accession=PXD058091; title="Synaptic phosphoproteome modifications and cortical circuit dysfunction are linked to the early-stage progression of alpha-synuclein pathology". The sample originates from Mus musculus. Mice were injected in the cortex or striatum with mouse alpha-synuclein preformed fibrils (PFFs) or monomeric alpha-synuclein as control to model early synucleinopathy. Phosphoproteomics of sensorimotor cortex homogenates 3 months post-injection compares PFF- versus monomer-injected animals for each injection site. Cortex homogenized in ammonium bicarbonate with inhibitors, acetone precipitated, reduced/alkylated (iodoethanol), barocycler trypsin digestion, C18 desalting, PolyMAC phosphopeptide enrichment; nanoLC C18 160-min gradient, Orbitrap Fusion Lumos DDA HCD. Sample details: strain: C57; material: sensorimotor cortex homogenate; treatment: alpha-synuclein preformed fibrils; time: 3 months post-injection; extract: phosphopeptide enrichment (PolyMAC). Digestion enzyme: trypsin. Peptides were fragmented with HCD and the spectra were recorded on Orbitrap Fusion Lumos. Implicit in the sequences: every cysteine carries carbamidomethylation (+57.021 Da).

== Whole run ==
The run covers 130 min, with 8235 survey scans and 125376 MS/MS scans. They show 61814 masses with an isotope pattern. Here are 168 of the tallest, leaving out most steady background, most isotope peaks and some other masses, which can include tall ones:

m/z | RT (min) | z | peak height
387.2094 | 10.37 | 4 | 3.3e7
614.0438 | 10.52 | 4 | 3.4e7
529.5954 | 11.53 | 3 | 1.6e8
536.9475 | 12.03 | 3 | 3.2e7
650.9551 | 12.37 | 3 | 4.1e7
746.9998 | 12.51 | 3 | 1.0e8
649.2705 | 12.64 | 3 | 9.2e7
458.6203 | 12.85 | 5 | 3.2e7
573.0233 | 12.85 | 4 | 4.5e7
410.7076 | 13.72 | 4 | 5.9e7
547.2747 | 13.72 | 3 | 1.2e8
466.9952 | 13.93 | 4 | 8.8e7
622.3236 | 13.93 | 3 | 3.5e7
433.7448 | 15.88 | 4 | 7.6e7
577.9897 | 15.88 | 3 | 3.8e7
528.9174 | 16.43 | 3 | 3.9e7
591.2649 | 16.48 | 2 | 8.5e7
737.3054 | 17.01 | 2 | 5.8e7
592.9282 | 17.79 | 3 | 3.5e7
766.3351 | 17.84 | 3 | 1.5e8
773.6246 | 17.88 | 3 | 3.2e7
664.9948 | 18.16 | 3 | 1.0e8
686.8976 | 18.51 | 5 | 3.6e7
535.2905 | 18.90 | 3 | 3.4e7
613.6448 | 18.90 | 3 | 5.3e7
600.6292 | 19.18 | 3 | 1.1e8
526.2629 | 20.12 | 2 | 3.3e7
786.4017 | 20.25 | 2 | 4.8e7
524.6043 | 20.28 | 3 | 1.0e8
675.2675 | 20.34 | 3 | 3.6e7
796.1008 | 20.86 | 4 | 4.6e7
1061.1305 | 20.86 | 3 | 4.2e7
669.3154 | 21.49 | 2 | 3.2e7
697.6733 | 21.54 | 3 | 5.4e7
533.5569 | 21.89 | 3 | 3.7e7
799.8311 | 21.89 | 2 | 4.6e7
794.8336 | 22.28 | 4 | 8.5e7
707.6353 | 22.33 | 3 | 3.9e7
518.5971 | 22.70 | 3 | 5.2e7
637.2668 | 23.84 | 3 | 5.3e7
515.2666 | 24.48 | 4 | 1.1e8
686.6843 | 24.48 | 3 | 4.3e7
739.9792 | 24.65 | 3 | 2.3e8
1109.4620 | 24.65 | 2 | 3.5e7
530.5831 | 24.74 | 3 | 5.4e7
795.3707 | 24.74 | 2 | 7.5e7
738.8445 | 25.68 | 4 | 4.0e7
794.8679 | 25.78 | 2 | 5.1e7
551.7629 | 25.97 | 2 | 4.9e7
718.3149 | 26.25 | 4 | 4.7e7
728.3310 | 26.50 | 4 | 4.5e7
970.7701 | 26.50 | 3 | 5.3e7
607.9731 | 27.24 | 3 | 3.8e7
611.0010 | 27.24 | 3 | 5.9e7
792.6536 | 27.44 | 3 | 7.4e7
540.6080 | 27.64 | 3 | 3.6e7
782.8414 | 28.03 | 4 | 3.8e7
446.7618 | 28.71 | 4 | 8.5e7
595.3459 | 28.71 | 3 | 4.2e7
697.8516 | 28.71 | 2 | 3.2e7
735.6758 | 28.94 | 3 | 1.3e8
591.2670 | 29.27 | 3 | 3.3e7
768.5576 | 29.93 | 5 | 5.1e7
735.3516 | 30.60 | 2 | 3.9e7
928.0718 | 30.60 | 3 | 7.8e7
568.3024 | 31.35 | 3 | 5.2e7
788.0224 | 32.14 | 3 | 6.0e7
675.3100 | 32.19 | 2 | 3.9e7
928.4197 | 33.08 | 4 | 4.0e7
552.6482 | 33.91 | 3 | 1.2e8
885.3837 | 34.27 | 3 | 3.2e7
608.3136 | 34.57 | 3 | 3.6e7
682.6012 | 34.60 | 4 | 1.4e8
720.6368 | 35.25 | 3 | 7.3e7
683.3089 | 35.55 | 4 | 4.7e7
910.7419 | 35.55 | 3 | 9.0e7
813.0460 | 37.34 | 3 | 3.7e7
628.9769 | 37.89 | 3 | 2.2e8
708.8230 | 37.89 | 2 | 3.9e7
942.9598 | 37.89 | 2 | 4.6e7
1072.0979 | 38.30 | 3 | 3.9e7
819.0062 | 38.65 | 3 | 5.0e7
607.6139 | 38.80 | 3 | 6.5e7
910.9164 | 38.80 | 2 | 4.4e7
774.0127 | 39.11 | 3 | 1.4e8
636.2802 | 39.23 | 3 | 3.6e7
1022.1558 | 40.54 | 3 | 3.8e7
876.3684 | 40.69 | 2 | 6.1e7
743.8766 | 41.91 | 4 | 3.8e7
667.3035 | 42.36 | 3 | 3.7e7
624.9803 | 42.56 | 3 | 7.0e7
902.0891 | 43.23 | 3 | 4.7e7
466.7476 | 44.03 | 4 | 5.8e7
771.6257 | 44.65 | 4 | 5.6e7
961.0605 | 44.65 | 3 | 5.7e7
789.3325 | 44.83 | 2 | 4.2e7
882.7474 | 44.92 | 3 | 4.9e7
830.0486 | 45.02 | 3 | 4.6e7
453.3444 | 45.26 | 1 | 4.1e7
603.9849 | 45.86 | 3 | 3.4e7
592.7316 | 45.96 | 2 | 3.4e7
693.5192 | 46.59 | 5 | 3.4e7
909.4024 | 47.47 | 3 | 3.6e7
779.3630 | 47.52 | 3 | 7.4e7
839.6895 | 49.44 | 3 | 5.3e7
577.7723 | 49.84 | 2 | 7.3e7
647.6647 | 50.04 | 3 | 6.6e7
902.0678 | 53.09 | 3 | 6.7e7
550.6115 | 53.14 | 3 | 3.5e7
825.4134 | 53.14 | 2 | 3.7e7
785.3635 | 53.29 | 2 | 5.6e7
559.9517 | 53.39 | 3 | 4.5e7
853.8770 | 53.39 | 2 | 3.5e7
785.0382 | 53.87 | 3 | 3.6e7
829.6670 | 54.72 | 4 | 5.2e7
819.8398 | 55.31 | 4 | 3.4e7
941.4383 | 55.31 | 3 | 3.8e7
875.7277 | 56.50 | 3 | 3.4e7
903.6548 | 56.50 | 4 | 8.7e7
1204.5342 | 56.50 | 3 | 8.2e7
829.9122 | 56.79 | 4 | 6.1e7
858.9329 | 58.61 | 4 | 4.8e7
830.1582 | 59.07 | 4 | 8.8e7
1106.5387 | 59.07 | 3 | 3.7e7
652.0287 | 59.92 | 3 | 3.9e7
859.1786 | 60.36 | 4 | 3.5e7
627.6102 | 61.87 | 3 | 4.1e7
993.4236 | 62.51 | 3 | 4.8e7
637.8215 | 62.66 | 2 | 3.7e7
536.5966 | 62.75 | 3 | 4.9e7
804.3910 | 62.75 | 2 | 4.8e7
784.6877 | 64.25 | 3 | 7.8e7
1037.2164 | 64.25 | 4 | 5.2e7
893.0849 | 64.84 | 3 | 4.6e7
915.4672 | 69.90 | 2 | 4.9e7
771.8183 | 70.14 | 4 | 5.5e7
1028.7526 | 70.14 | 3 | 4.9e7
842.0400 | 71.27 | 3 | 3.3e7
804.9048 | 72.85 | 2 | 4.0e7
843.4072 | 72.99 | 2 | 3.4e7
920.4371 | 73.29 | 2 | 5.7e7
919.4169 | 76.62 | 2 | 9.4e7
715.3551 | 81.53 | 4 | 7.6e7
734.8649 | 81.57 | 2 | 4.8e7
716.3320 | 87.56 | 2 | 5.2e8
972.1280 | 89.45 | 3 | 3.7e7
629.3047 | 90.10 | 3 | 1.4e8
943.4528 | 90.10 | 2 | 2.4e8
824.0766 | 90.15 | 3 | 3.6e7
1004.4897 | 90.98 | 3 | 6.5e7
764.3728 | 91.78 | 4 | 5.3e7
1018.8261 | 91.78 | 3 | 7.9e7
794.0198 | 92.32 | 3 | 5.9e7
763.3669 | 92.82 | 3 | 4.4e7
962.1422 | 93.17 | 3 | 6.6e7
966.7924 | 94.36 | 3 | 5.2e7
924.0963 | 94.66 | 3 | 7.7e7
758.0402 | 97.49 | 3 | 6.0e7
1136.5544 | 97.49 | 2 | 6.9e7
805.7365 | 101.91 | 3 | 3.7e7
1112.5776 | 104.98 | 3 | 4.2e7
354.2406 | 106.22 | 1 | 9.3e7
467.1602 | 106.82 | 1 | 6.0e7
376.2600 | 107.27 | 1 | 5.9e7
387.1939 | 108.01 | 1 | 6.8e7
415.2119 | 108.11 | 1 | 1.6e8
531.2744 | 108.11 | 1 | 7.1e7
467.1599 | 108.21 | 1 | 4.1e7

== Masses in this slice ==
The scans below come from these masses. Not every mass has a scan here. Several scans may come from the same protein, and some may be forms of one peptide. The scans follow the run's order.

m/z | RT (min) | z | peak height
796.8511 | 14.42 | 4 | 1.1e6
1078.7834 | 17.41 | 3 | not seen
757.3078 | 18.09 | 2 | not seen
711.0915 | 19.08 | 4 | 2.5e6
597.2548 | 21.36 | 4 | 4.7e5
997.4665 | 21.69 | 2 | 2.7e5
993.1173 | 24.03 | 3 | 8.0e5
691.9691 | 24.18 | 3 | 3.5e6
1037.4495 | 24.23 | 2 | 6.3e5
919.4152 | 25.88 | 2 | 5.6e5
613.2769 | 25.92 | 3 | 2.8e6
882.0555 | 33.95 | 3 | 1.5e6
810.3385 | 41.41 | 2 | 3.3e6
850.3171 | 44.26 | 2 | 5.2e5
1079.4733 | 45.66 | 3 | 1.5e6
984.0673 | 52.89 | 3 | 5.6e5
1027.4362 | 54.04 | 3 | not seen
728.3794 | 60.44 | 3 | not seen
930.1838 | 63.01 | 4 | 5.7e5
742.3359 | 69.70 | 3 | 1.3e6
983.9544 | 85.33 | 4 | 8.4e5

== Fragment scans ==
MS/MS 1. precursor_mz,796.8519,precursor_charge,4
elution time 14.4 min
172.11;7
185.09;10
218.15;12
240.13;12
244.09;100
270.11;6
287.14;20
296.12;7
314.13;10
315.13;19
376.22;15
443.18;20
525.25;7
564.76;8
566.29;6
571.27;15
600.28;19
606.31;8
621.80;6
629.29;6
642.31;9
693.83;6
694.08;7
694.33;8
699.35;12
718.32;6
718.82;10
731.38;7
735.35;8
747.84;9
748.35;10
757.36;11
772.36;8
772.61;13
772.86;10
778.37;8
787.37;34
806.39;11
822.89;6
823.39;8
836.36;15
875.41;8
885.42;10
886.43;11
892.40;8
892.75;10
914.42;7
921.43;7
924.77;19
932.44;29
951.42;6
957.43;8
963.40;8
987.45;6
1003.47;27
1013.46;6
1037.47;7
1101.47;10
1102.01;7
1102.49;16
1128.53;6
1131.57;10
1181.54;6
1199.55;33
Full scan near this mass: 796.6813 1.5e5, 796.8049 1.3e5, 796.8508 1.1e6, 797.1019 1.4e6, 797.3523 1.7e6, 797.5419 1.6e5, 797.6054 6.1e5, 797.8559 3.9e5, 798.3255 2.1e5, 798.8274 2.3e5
Candidates: unassigned

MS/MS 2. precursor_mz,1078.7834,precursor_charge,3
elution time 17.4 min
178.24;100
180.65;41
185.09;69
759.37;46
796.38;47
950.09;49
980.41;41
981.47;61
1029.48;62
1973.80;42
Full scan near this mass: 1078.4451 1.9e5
Candidates: unknown

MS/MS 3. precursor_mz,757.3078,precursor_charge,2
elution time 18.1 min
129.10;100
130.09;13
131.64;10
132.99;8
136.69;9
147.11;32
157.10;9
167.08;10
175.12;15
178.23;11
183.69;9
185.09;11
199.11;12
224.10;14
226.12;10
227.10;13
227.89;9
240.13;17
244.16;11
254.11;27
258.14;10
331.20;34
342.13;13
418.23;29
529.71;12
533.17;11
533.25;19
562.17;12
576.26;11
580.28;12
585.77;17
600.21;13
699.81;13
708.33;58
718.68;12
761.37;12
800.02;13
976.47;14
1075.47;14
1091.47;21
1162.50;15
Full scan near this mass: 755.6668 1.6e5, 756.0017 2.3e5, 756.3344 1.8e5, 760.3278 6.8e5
Candidates:
1. S(ph)PSADQSLDDSPSK (0.55)
2. SPS(ph)ADQSLDDSPSK (0.45)
Too few site-determining ions to place the modification firmly.
Protein: Isoform 12 of Potassium voltage-gated channel subfamily KQT member 2 (Kcnq2, Q9Z351-12) (or a close relative)
Explained peaks, taking the likeliest candidate: 129.10 is y1-H2O, 130.09 is y1-NH3, 147.11 is y1, 167.08 is b2-H3PO4, 254.11 is b3-H3PO4, 331.20 is y3, 418.23 is y4, 533.25 is y5, 708.33 is precursor-H3PO4(2+), 761.37 is y7, 976.47 is y9, 1091.47 is y10, 1162.50 is y11

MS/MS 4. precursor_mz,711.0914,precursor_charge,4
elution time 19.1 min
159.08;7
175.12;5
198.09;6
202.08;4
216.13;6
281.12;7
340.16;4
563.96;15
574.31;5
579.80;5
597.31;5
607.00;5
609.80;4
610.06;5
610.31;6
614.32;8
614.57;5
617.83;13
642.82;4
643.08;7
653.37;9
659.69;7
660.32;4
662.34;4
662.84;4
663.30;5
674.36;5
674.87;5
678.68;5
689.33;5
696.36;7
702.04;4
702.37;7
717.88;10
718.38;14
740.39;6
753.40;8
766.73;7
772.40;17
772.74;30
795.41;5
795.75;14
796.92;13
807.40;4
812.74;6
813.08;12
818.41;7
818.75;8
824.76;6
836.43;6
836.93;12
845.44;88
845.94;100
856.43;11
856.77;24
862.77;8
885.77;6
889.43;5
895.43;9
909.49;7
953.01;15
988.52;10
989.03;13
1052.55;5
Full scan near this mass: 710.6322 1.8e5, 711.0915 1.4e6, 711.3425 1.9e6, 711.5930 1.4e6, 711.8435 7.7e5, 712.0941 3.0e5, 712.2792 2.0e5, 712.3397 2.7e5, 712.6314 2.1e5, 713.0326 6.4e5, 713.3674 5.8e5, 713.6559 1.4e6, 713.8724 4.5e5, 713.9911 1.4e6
Candidates:
1. ASGGSS(ph)PNQASKPSASLSSHNRPPVQGR (0.80)
2. ASGGS(ph)SPNQASKPSASLSSHNRPPVQGR (0.15)
3. AS(ph)GGSSPNQASKPSASLSSHNRPPVQGR (0.05)
Too few site-determining ions to place the modification firmly.
Protein: Synapsin-3 (Syn3, Q8JZP2)
Explained peaks, taking the likeliest candidate: 159.08 is b2, 175.12 is y1, 198.09 is b3-H2O, 202.08 is int. SGG, 340.16 is int. PNQ, 563.96 is y16(3+), 574.31 is y10(2+), 617.83 is y11(2+), 653.37 is y6, 674.36 is y12(2+), 674.87 is y12(2+) iso1, 702.04 is y20(3+), 702.37 is y20(3+) iso1, 717.88 is y13(2+), 718.38 is y13(2+) iso1, 753.40 is y14(2+), 772.40 is y22(3+), 772.74 is y22(3+) iso1, 796.92 is y15(2+), 836.43 is y16-H2O(2+), 836.93 is y16-NH3(2+), 845.44 is y16(2+), 845.94 is y16(2+) iso1, 909.49 is y17(2+), 953.01 is y18(2+), 988.52 is y19(2+), 989.03 is y19(2+) iso1, 1052.55 is y20(2+)

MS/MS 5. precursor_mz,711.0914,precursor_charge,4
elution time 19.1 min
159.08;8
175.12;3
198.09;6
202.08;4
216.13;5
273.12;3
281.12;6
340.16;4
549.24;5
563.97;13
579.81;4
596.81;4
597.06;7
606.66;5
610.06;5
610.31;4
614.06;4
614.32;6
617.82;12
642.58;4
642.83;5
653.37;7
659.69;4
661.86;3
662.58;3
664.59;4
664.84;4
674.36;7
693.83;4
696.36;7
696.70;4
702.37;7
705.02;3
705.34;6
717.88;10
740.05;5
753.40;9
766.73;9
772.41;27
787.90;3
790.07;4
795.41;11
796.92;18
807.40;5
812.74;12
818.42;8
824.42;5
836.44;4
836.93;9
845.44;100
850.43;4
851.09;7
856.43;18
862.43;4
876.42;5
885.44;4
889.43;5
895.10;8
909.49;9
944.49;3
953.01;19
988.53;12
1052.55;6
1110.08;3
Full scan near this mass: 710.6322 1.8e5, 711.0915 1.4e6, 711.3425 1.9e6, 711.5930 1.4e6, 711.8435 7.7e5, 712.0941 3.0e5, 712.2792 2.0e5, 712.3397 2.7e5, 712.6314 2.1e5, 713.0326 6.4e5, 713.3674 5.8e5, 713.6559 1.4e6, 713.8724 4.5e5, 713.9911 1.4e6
Candidates:
1. ASGGSS(ph)PNQASKPSASLSSHNRPPVQGR (0.80)
2. ASGGS(ph)SPNQASKPSASLSSHNRPPVQGR (0.15)
Too few site-determining ions to place the modification firmly.
Protein: Synapsin-3 (Syn3, Q8JZP2)
Explained peaks, taking the likeliest candidate: 159.08 is b2, 175.12 is y1, 198.09 is b3-H2O, 202.08 is int. SGG, 216.13 is int. SK, 273.12 is b4, 340.16 is int. PNQ, 563.97 is y16(3+), 606.66 is y17(3+), 617.82 is y11(2+), 653.37 is y6, 674.36 is y12(2+), 717.88 is y13(2+), 740.05 is y21(3+), 753.40 is y14(2+), 772.41 is y22(3+), 796.92 is y15(2+), 836.44 is y16-H2O(2+), 836.93 is y16-NH3(2+), 845.44 is y16(2+), 895.10 is y26(3+), 909.49 is y17(2+), 944.49 is y18-NH3(2+), 953.01 is y18(2+), 988.53 is y19(2+), 1052.55 is y20(2+)

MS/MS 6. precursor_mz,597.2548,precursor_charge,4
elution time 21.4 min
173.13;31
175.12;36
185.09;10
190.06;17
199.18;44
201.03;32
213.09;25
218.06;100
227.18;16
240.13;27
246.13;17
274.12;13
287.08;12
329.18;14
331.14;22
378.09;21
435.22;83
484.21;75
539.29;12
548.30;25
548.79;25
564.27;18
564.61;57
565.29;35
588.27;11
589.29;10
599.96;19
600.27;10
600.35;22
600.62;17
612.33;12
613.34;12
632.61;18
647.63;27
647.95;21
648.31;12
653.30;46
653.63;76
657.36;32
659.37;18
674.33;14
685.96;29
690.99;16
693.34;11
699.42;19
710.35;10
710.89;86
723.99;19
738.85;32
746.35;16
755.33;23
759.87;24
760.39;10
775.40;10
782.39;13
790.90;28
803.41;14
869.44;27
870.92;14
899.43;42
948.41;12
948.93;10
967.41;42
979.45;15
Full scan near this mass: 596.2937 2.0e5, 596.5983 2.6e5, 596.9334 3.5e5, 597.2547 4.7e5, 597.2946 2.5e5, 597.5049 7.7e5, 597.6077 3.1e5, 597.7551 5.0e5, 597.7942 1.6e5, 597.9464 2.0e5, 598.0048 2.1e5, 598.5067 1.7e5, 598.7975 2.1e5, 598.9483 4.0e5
Candidates:
1. GCLCGCCPGHSSQKVS(ph)LKDR (0.85)
2. something unlisted (0.15)
Protein: Isoform 12 of Potassium voltage-gated channel subfamily KQT member 2 (Kcnq2, Q9Z351-12)
Explained peaks: 175.12 is y1, 190.06 is a2, 218.06 is b2, 331.14 is b3, 378.09 is int. CGC, 600.35 is y5-H3PO4, 632.61 is y16(3+), 685.96 is y17(3+), 699.42 is y6-H3PO4, 710.89 is y13-H3PO4(2+), 759.87 is y13(2+), 790.90 is y14-H3PO4(2+), 870.92 is y15-H3PO4(2+), 899.43 is y16-H3PO4(2+), 948.41 is y16(2+), 979.45 is y17-H3PO4(2+)

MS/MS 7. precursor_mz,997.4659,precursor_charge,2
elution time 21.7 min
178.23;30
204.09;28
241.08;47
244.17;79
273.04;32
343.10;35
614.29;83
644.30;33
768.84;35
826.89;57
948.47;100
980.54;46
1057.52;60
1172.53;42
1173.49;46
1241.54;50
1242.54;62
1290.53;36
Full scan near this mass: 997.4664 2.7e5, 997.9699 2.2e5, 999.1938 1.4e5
Candidates:
1. RSPSADQSLDDS(ph)PSKVPK (0.45)
2. RSPSADQSLDDSPS(ph)KVPK (0.15)
3. something unlisted (0.40)
Too few site-determining ions to place the modification firmly.
Protein: Isoform 12 of Potassium voltage-gated channel subfamily KQT member 2 (Kcnq2, Q9Z351-12) (or a close relative), if the peptide is right
Explained peaks, taking the likeliest candidate: 244.17 is y2, 614.29 is b6, 826.89 is b16-H3PO4(2+), 948.47 is precursor-H3PO4(2+), 1172.53 is b11, 1241.54 is b12-H3PO4, 1242.54 is b12-H3PO4 iso1

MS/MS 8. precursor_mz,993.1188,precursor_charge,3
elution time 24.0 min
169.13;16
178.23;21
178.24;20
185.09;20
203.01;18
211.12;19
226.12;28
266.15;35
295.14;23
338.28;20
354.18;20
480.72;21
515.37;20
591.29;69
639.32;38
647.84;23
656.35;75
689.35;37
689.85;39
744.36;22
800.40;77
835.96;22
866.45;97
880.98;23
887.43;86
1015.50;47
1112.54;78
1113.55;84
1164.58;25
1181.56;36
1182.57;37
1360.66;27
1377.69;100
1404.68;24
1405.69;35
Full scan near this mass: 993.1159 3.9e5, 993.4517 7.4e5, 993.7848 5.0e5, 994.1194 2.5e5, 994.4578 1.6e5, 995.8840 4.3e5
Candidates:
1. SPSQQRLS(ph)PQGQQPVS(ph)PQSGSPQQQR (0.55)
2. S(ph)PSQQRLSPQGQQPVS(ph)PQSGSPQQQR (0.20)
3. SPS(ph)QQRLSPQGQQPVS(ph)PQSGSPQQQR (0.15)
Too few site-determining ions to place the modification firmly.
Protein: Synapsin-3 (Syn3, Q8JZP2)
Explained peaks, taking the likeliest candidate: 185.09 is b2, 226.12 is int. PQ, 354.18 is int. QQP, 591.29 is y11-H3PO4(2+), 639.32 is y5-NH3, 656.35 is y5, 689.35 is y13-H3PO4(2+), 689.85 is y13-H3PO4(2+) iso1, 800.40 is y7, 866.45 is b8-H3PO4, 887.43 is y8, 1015.50 is y9, 1112.54 is y10, 1113.55 is y10 iso1, 1181.56 is y11-H3PO4, 1182.57 is y11-H3PO4 iso1, 1377.69 is y13-H3PO4, 1404.68 is b13-H3PO4, 1405.69 is b13-H3PO4 iso1

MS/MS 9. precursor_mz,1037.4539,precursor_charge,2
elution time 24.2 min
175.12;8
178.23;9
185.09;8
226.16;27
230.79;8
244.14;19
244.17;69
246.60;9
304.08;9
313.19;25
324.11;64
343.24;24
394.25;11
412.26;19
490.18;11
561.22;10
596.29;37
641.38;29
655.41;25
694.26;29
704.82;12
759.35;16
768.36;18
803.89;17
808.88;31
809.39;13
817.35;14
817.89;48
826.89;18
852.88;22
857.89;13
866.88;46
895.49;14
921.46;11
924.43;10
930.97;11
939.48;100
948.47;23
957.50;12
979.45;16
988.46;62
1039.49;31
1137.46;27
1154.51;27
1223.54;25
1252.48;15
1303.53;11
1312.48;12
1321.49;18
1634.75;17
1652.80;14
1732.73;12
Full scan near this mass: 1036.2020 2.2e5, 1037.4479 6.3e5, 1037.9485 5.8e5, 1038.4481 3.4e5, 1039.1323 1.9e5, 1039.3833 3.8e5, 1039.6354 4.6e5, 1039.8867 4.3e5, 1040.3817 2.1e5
Candidates:
1. RS(ph)PSADQSLDDS(ph)PSKVPK (0.90)
Protein: Isoform 12 of Potassium voltage-gated channel subfamily KQT member 2 (Kcnq2, Q9Z351-12) (or a close relative)
Explained peaks: 185.09 is int. PS, 226.16 is y2-H2O, 244.17 is y2, 313.19 is int. PSK, 324.11 is b2, 343.24 is y3, 412.26 is int. PSKV, 490.18 is b4-H2O, 561.22 is b5-H2O, 596.29 is b6-H3PO4, 655.41 is y6, 694.26 is b6, 817.35 is b15-H3PO4(2+), 866.88 is b16-H3PO4(2+), 988.46 is precursor-H3PO4(2+), 1039.49 is b10-H3PO4, 1137.46 is b10, 1154.51 is b11-H3PO4, 1252.48 is b11, 1321.49 is b12-H3PO4, 1652.80 is y16-H3PO4, 1732.73 is b16-H3PO4

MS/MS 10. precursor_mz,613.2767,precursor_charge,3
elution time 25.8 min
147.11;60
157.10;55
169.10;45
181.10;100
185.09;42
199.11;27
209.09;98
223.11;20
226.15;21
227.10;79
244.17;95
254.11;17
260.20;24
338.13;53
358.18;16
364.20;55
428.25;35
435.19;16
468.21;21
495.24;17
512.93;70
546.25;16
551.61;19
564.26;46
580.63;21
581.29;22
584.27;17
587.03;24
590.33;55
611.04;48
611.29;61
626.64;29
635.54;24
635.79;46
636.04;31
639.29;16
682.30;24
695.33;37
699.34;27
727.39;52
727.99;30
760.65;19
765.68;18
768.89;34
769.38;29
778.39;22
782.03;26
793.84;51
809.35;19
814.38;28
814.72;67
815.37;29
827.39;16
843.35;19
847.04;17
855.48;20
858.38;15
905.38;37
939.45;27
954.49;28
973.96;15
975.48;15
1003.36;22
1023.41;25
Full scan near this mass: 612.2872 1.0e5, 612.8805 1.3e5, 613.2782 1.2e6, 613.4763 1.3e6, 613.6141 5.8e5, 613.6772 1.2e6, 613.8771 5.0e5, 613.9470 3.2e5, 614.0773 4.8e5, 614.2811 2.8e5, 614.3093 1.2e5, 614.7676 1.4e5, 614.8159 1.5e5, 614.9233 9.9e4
Candidates:
1. SPSADQSLDDS(ph)PSKVPK (0.75)
2. SPSADQSLDDSPS(ph)KVPK (0.10)
3. something unlisted (0.15)
Too few site-determining ions to place the modification firmly.
Protein: Isoform 12 of Potassium voltage-gated channel subfamily KQT member 2 (Kcnq2, Q9Z351-12) (or a close relative)
Explained peaks, taking the likeliest candidate: 147.11 is y1, 157.10 is a2, 185.09 is b2, 226.15 is y2-H2O, 244.17 is y2, 254.11 is b3-H2O, 580.63 is precursor-H3PO4(3+), 584.27 is y16(3+), 682.30 is y12-NH3(2+), 699.34 is y13-H3PO4(2+), 778.39 is y15-H3PO4(2+), 827.39 is y15(2+), 954.49 is y9-H3PO4

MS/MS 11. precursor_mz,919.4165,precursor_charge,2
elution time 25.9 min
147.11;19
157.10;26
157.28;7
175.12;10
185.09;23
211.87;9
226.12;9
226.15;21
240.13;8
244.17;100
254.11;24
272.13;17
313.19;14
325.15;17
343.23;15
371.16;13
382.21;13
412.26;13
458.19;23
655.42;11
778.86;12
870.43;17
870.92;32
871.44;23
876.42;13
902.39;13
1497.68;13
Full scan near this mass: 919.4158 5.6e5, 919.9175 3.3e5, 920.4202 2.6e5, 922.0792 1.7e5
Relative to scan 9, the neutral mass is about 236.07 Da lighter. The peaks in common include that scan's y2, y3 and y6. Shifted by that mass: that scan's b6 to 458.19 (b5 here).
Candidates:
1. SPSADQSLDDS(ph)PSKVPK (0.80)
2. SPSADQS(ph)LDDSPSKVPK (0.10)
Too few site-determining ions to place the modification firmly.
Protein: Isoform 12 of Potassium voltage-gated channel subfamily KQT member 2 (Kcnq2, Q9Z351-12) (or a close relative)
Explained peaks, taking the likeliest candidate: 147.11 is y1, 157.10 is a2, 185.09 is b2, 226.15 is y2-H2O, 244.17 is y2, 254.11 is b3-H2O, 272.13 is b3, 313.19 is int. PSK, 325.15 is b4-H2O, 343.23 is y3, 371.16 is int. PSAD, 412.26 is int. PSKV, 458.19 is b5, 655.42 is y6, 870.43 is precursor-H3PO4(2+)

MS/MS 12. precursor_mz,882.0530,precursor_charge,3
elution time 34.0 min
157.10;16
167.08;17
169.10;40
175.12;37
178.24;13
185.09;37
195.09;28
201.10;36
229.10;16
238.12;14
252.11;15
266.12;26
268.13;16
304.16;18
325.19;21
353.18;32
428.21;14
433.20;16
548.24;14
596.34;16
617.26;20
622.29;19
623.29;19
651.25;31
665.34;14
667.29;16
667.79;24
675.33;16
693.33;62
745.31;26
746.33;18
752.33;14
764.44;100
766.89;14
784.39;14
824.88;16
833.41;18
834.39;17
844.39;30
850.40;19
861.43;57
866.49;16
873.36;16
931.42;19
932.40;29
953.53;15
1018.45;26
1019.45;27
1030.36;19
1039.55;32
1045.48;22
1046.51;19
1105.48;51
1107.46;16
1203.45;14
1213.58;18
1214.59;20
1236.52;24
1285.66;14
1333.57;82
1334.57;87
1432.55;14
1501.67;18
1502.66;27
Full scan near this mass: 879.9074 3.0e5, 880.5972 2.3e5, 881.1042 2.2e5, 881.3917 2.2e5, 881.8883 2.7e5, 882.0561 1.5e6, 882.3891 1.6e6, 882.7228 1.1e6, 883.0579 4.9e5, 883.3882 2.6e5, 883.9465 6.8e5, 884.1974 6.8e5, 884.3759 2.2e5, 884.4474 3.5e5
Candidates:
1. GHAPSTAAPAPSPAPMSSSVQS(ph)DEER (0.98)
Protein: Transmembrane protein 163 (Tmem163, Q8C996)
Explained peaks: 175.12 is y1, 195.09 is b2, 266.12 is b3, 304.16 is y2, 353.18 is int. PAPS, 433.20 is y3, 617.26 is y5-H3PO4, 622.29 is b7, 665.34 is a8, 667.29 is y12-H3PO4(2+), 667.79 is y12-H3PO4(2+) iso1, 675.33 is b8-H2O, 693.33 is b8, 745.31 is y6-H3PO4, 861.43 is b10, 931.42 is y8-H3PO4, 1018.45 is y9-H3PO4, 1019.45 is y9-H3PO4 iso1, 1105.48 is y10-H3PO4, 1203.45 is y10, 1213.58 is b14, 1214.59 is b14 iso1, 1236.52 is y11-H3PO4, 1333.57 is y12-H3PO4, 1334.57 is y12-H3PO4 iso1, 1501.67 is y14-H3PO4, 1502.66 is y14-H3PO4 iso1

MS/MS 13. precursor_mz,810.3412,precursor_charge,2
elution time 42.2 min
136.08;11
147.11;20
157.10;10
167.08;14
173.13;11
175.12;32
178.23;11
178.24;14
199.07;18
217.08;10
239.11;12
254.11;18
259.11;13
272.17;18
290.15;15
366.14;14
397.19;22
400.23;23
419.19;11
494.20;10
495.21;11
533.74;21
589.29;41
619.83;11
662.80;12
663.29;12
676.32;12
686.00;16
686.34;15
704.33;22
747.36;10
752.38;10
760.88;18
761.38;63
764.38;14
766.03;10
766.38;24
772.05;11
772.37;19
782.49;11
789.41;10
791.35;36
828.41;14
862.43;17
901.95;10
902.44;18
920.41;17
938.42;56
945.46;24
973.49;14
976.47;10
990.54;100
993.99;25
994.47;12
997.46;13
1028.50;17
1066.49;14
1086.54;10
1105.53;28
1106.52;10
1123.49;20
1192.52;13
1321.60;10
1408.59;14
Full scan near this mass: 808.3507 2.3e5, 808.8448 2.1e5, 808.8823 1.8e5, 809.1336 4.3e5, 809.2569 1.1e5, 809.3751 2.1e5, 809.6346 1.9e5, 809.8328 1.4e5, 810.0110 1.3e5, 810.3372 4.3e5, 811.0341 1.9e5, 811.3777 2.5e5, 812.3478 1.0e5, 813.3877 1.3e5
Candidates:
1. ISES(ph)GQFSDGLEDR (0.80)
2. IS(ph)ESGQFSDGLEDR (0.05)
Too few site-determining ions to place the modification firmly.
Protein: Transmembrane protein 163 (Tmem163, Q8C996)
Explained peaks, taking the likeliest candidate: 173.13 is a2, 175.12 is y1, 290.15 is y2, 419.19 is y3, 533.74 is y9(2+), 589.29 is y5, 704.33 is y6, 791.35 is y7, 920.41 is y8-H2O, 938.42 is y8, 1066.49 is y9, 1123.49 is y10, 1192.52 is y11-H3PO4, 1408.59 is y13-H3PO4

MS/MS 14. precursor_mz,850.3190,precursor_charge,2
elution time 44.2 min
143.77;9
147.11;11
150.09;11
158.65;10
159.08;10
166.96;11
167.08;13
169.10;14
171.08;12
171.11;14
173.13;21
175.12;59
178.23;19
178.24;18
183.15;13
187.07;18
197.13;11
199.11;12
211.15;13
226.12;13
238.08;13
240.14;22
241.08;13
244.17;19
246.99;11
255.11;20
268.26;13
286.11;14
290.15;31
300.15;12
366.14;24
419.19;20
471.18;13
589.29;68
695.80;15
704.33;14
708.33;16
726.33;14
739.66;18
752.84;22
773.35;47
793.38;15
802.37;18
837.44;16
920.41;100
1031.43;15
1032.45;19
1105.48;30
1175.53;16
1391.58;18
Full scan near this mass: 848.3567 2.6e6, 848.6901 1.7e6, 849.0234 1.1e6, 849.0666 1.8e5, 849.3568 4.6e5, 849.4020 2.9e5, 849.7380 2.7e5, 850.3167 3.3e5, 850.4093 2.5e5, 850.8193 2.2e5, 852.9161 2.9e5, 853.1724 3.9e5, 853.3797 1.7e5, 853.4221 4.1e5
Candidates:
1. ISES(ph)GQFS(ph)DGLEDR (0.50)
2. IS(ph)ESGQFS(ph)DGLEDR (0.50)
Too few site-determining ions to place the modification firmly.
Protein: Transmembrane protein 163 (Tmem163, Q8C996)
Explained peaks, taking the likeliest candidate: 173.13 is a2, 175.12 is y1, 290.15 is y2, 419.19 is y3, 589.29 is y5, 704.33 is y6, 773.35 is y7-H3PO4, 920.41 is y8-H3PO4, 1105.48 is y10-H3PO4

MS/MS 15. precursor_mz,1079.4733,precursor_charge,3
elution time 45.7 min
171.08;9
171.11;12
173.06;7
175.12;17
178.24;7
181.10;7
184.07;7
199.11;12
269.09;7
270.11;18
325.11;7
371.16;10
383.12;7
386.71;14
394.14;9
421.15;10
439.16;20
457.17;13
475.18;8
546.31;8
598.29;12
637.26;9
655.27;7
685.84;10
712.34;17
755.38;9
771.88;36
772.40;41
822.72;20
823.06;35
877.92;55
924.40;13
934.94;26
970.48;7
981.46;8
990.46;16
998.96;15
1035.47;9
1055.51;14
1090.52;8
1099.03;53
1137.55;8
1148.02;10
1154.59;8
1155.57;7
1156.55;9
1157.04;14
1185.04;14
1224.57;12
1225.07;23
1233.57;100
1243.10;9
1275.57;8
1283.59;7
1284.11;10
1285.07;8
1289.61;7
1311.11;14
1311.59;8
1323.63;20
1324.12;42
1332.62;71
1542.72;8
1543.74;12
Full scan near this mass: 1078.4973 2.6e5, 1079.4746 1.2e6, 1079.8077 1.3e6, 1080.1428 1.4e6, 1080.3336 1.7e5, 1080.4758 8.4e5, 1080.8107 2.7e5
Candidates:
1. GDGGSTPTPGDSLQNPDTASEALS(ph)EPESQRR (0.50)
2. GDGGSTPTPGDSLQNPDTAS(ph)EALSEPESQRR (0.40)
3. GDGGSTPTPGDSLQNPDT(ph)ASEALSEPESQRR (0.10)
Too few site-determining ions to place the modification firmly.
Protein: Mitoguardin 2 (Miga2, Q8BK03)
Explained peaks, taking the likeliest candidate: 171.11 is int. TP-CO, 173.06 is b2, 175.12 is y1, 181.10 is int. TP-H2O, 199.11 is int. TP, 269.09 is b4-H2O, 270.11 is int. PGD, 371.16 is int. TPGD, 386.71 is y6(2+), 457.17 is b6-H2O, 475.18 is b6, 546.31 is y4, 598.29 is int. PGDSLQ, 655.27 is b8-H2O, 685.84 is y12-H3PO4(2+), 755.38 is y6-NH3, 771.88 is y14-H3PO4(2+), 772.40 is y6, 877.92 is y16-H3PO4(2+), 934.94 is y17-H3PO4(2+), 970.48 is y8-H3PO4, 998.96 is y18-H3PO4(2+), 1055.51 is y19-H3PO4(2+), 1099.03 is y20-H3PO4(2+), 1148.02 is y20(2+), 1154.59 is y10-H3PO4, 1156.55 is y21-H3PO4(2+), 1185.04 is y22-H3PO4(2+), 1233.57 is y23-H3PO4(2+), 1284.11 is y24-H3PO4(2+), 1332.62 is y25-H3PO4(2+), 1542.72 is y14-H3PO4

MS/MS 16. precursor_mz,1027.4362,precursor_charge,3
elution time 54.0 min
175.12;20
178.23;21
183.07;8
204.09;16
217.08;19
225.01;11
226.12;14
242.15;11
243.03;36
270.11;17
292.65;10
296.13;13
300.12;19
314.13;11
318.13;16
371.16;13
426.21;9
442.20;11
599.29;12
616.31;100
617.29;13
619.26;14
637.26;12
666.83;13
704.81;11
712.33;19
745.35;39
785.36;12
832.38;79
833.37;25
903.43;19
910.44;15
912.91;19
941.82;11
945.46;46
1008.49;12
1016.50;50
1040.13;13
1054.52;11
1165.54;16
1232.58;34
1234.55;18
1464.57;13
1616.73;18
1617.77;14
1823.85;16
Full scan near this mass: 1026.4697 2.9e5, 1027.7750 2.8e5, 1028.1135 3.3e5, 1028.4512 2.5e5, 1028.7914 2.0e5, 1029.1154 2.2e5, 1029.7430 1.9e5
Candidates:
1. GDGGST(ph)PTPGDSLQNPDTASEALSEPESQR (0.40)
2. GDGGSTPT(ph)PGDSLQNPDTASEALSEPESQR (0.25)
3. GDGGS(ph)TPTPGDSLQNPDTASEALSEPESQR (0.15)
4. GDGGSTPTPGDS(ph)LQNPDTASEALSEPESQR (0.05)
Too few site-determining ions to place the modification firmly.
Protein: Mitoguardin 2 (Miga2, Q8BK03)
Explained peaks, taking the likeliest candidate: 175.12 is y1, 217.08 is int. DT, 242.15 is int. LQ, 270.11 is int. PGD, 296.13 is int. PDT-H2O, 314.13 is int. PDT, 371.16 is int. TPGD, 442.20 is int. PESQ, 599.29 is y5-NH3, 616.31 is y5, 745.35 is y6, 832.38 is y7, 945.46 is y8, 1016.50 is y9, 1232.58 is y11, 1464.57 is b15, 1616.73 is y15

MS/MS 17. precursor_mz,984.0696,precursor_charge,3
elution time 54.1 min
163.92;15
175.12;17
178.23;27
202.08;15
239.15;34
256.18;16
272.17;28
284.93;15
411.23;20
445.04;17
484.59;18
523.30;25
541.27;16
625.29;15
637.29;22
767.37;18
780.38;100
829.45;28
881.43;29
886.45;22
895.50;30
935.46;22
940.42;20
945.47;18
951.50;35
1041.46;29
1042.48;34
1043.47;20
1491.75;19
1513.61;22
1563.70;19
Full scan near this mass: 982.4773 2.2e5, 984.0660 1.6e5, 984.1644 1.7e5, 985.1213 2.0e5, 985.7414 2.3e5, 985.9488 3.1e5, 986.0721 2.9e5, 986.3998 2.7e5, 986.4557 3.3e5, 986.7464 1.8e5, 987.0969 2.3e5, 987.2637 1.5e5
Candidates:
1. VRPYIAEGES(ph)DTDS(ph)DLCTPCGPPPR selected as M+1 (0.40)
2. VRPYIAEGESDT(ph)DS(ph)DLCTPCGPPPR selected as M+1 (0.25)
3. VRPYIAEGES(ph)DT(ph)DSDLCTPCGPPPR selected as M+1 (0.20)
4. something unlisted (0.15)
Too few site-determining ions to place the modification firmly.
Protein: Isoform 12 of Potassium voltage-gated channel subfamily KQT member 2 (Kcnq2, Q9Z351-12) (or a close relative)
Explained peaks, taking the likeliest candidate: 175.12 is y1, 239.15 is b2-NH3, 256.18 is b2, 272.17 is y2, 523.30 is y5, 780.38 is y7, 829.45 is b7, 881.43 is y8, 1041.46 is y9, 1513.61 is b13

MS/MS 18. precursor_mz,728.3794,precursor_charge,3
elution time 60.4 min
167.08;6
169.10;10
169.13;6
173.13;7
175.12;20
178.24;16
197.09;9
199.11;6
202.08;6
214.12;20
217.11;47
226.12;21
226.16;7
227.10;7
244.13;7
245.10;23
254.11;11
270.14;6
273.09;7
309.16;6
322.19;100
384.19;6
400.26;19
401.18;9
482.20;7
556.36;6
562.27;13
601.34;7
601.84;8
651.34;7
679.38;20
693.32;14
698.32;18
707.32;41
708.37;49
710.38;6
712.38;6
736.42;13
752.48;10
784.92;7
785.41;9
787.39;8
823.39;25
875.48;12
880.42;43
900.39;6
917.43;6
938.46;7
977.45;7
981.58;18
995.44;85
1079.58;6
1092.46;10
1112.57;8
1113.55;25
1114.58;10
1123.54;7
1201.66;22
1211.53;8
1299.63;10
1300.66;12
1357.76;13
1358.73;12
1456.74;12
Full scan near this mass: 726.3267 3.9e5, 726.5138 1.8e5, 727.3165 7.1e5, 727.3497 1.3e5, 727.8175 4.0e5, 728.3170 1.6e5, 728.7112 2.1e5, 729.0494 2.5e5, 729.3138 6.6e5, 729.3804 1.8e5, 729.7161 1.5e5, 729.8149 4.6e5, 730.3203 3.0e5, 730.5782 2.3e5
Candidates:
1. VNNSSLIGVGYTQT(ph)LRPGVK (0.80)
2. VNNSSLIGVGYT(ph)QTLRPGVK (0.05)
Too few site-determining ions to place the modification firmly.
Protein: Non-selective voltage-gated ion channel VDAC2 (Vdac2, Q60930)
Explained peaks, taking the likeliest candidate: 197.09 is b2-NH3, 214.12 is b2, 400.26 is y4, 556.36 is y5, 601.34 is y11-H3PO4(2+), 601.84 is y11-H3PO4(2+) iso1, 679.38 is y13-H3PO4(2+), 710.38 is b7-H2O, 752.48 is y7-H3PO4, 784.92 is y14(2+), 785.41 is b8, 981.58 is y9-H3PO4, 1079.58 is y9, 1201.66 is y11-H3PO4, 1299.63 is y11, 1357.76 is y13-H3PO4

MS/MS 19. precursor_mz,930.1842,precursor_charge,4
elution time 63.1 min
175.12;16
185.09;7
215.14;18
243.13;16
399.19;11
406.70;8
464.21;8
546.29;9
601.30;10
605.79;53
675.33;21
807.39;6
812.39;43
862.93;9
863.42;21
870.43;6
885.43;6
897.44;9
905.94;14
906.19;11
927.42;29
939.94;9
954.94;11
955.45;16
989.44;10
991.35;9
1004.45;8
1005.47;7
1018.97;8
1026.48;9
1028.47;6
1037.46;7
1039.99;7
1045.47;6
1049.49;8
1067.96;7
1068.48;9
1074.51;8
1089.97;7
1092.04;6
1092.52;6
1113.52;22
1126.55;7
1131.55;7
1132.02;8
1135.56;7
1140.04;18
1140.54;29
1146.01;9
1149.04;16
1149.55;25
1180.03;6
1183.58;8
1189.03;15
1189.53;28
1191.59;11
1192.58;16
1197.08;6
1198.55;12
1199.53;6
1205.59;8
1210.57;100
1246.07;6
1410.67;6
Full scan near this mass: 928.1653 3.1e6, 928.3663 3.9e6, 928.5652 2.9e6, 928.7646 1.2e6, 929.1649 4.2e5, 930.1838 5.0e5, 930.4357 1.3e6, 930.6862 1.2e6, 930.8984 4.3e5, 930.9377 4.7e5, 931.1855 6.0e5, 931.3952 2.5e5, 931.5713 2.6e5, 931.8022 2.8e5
Candidates:
1. LEGTPACRPSEAALRDS(ph)DTSISIPSVDHEELER (0.85)
2. something unlisted (0.15)
Protein: Isoform 12 of Potassium voltage-gated channel subfamily KQT member 2 (Kcnq2, Q9Z351-12) (or a close relative)
Explained peaks: 175.12 is y1, 185.09 is int. PS, 215.14 is a2, 243.13 is b2, 399.19 is int. PSVD, 406.70 is y6(2+), 464.21 is y7(2+), 546.29 is y4, 605.79 is y10(2+), 675.33 is y5, 812.39 is y6, 862.93 is b16(2+), 885.43 is b8, 897.44 is b17-H3PO4(2+), 927.42 is y7, 954.94 is b18-H3PO4(2+), 1005.47 is b19-H3PO4(2+), 1026.48 is y8, 1113.52 is y9, 1146.01 is b21-NH3(2+), 1149.04 is b22-H3PO4(2+), 1149.55 is b22-H3PO4(2+) iso1, 1189.03 is b22-H2O(2+), 1189.53 is b22-H2O(2+) iso1, 1198.55 is b11, 1205.59 is b23-H3PO4(2+), 1210.57 is y10, 1246.07 is b23-NH3(2+), 1410.67 is y12

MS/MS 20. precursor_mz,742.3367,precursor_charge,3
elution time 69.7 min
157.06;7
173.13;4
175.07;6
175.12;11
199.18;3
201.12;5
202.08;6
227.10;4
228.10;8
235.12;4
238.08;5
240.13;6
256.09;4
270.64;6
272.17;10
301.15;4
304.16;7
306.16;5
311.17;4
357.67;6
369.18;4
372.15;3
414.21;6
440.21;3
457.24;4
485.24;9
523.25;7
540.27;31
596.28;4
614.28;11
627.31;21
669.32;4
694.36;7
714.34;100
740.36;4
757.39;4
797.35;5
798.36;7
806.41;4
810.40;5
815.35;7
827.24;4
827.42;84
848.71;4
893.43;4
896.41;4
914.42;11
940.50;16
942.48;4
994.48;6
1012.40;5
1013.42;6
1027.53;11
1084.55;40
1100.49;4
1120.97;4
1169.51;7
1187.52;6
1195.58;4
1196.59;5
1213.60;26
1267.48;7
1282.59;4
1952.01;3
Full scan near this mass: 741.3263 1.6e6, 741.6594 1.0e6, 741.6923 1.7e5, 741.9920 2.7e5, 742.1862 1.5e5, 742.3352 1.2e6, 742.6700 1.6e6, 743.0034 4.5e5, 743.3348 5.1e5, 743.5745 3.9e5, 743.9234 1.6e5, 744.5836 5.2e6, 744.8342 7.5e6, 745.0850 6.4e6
Candidates:
1. SSAGS(ph)LESNVEGSIISSPHMR (0.65)
2. SSAGSLES(ph)NVEGSIISSPHMR (0.25)
3. SS(ph)AGSLESNVEGSIISSPHMR (0.05)
Too few site-determining ions to place the modification firmly.
Protein: IQ motif and Sec7 domain 1 (Iqsec1, E9PUA3)
Explained peaks, taking the likeliest candidate: 157.06 is b2-H2O, 173.13 is int. SI-CO, 175.07 is b2, 175.12 is y1, 201.12 is int. SI, 202.08 is int. SN, 228.10 is b3-H2O, 235.12 is int. PH, 270.64 is y4(2+), 301.15 is int. SNV, 306.16 is y2, 357.67 is y6(2+), 372.15 is b5-H3PO4, 414.21 is y7(2+), 485.24 is b6-H3PO4, 523.25 is y4-NH3, 540.27 is y4, 614.28 is b7-H3PO4, 627.31 is y5, 714.34 is y6, 810.40 is y7-NH3, 815.35 is b9-H3PO4, 827.42 is y7, 914.42 is b10-H3PO4, 940.50 is y8, 1012.40 is b10, 1027.53 is y9, 1084.55 is y10, 1100.49 is b12-H3PO4, 1187.52 is b13-H3PO4, 1195.58 is y11-H2O, 1196.59 is y11-H2O iso1, 1213.60 is y11, 1267.48 is b13-H2O

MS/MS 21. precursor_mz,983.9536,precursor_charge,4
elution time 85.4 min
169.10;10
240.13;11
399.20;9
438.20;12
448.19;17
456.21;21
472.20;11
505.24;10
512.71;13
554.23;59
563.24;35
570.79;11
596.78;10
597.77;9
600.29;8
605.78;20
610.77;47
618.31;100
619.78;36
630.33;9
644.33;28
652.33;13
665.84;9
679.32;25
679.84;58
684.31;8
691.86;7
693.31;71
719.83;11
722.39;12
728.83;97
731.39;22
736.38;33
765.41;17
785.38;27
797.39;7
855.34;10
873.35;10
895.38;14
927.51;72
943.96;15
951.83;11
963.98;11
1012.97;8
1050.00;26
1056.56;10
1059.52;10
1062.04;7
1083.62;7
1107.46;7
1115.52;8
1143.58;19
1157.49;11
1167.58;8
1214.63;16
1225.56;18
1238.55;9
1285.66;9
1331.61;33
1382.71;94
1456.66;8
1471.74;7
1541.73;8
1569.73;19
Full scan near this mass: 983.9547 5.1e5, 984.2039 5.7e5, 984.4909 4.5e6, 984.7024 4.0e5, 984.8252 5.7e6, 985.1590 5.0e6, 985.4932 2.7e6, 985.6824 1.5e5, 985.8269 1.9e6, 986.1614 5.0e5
Candidates:
1. RLS(ph)DSSFVANLPN(deam)GYMPDLQRPESSSSSPASPATER selected as M+1 (0.55)
2. something unlisted (0.45)
Protein: Synapsin-3 (Syn3, Q8JZP2), if the peptide is right
Explained peaks: 855.34 is b7-H2O, 873.35 is b7, 943.96 is y18(2+), 1050.00 is y20(2+), 1059.52 is b10-H3PO4, 1115.52 is y21(2+), 1157.49 is b10, 1225.56 is y23(2+), 1331.61 is y25(2+), 1456.66 is b26-H2O(2+)

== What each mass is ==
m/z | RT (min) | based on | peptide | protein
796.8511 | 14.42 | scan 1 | unlabelled | -
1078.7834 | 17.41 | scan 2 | unlabelled | -
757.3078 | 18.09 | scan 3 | S(ph)PSADQSLDDSPSK (site uncertain) | Kcnq2 (or a close relative)
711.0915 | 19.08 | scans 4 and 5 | ASGGSS(ph)PNQASKPSASLSSHNRPPVQGR (site uncertain) | Syn3
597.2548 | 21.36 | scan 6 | GCLCGCCPGHSSQKVS(ph)LKDR | Kcnq2
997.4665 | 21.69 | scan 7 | RSPSADQSLDDS(ph)PSKVPK (only a guess) | Kcnq2 (or a close relative), if the peptide is right
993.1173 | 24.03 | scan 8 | SPSQQRLS(ph)PQGQQPVS(ph)PQSGSPQQQR (site uncertain) | Syn3
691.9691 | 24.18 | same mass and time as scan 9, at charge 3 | RS(ph)PSADQSLDDS(ph)PSKVPK | Kcnq2 (or a close relative)
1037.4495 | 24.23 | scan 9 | RS(ph)PSADQSLDDS(ph)PSKVPK | Kcnq2 (or a close relative)
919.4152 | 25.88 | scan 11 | SPSADQSLDDS(ph)PSKVPK (site uncertain) | Kcnq2 (or a close relative)
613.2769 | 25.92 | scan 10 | SPSADQSLDDS(ph)PSKVPK (site uncertain) | Kcnq2 (or a close relative)
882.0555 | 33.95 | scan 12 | GHAPSTAAPAPSPAPMSSSVQS(ph)DEER | Tmem163
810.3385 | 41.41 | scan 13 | ISES(ph)GQFSDGLEDR (site uncertain) | Tmem163
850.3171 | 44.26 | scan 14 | ISES(ph)GQFS(ph)DGLEDR (site uncertain) | Tmem163
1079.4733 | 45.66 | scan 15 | GDGGSTPTPGDSLQNPDTASEALS(ph)EPESQRR (site uncertain) | Miga2
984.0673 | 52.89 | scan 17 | VRPYIAEGES(ph)DTDS(ph)DLCTPCGPPPR selected as M+1 (site uncertain) | Kcnq2 (or a close relative)
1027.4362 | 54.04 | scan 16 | GDGGST(ph)PTPGDSLQNPDTASEALSEPESQR (site uncertain) | Miga2
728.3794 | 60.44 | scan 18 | VNNSSLIGVGYTQT(ph)LRPGVK (site uncertain) | Vdac2
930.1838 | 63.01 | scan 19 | LEGTPACRPSEAALRDS(ph)DTSISIPSVDHEELER | Kcnq2 (or a close relative)
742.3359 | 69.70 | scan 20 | SSAGS(ph)LESNVEGSIISSPHMR (site uncertain) | Iqsec1
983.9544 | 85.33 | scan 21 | RLS(ph)DSSFVANLPN(deam)GYMPDLQRPESSSSSPASPATER selected as M+1 (uncertain) | Syn3, if the peptide is right

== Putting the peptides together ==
- Scans 3, 6, 9, 10, 11, 17 and 19: 6 peptides of Isoform 12 of Potassium voltage-gated channel subfamily KQT member 2 (Kcnq2, Q9Z351-12). These scans cover residues 423-442, 465-482, 766-798 and 828-852 of its 870 residues. 5 of the peptides could also come from a close relative. Scan 7 may belong here too.
- Scans 4, 5 and 8: 2 peptides of Synapsin-3 (Syn3, Q8JZP2). These scans cover residues 454-479 and 489-516 of its 579 residues. Scan 21 may belong here too.
- Scans 12, 13 and 14: 2 peptides of Transmembrane protein 163 (Tmem163, Q8C996). These scans cover residues 24-49 and 53-66 of its 288 residues.
- Scans 15 and 16: 2 peptides of Mitoguardin 2 (Miga2, Q8BK03). These scans cover residues 201-231 of its 593 residues.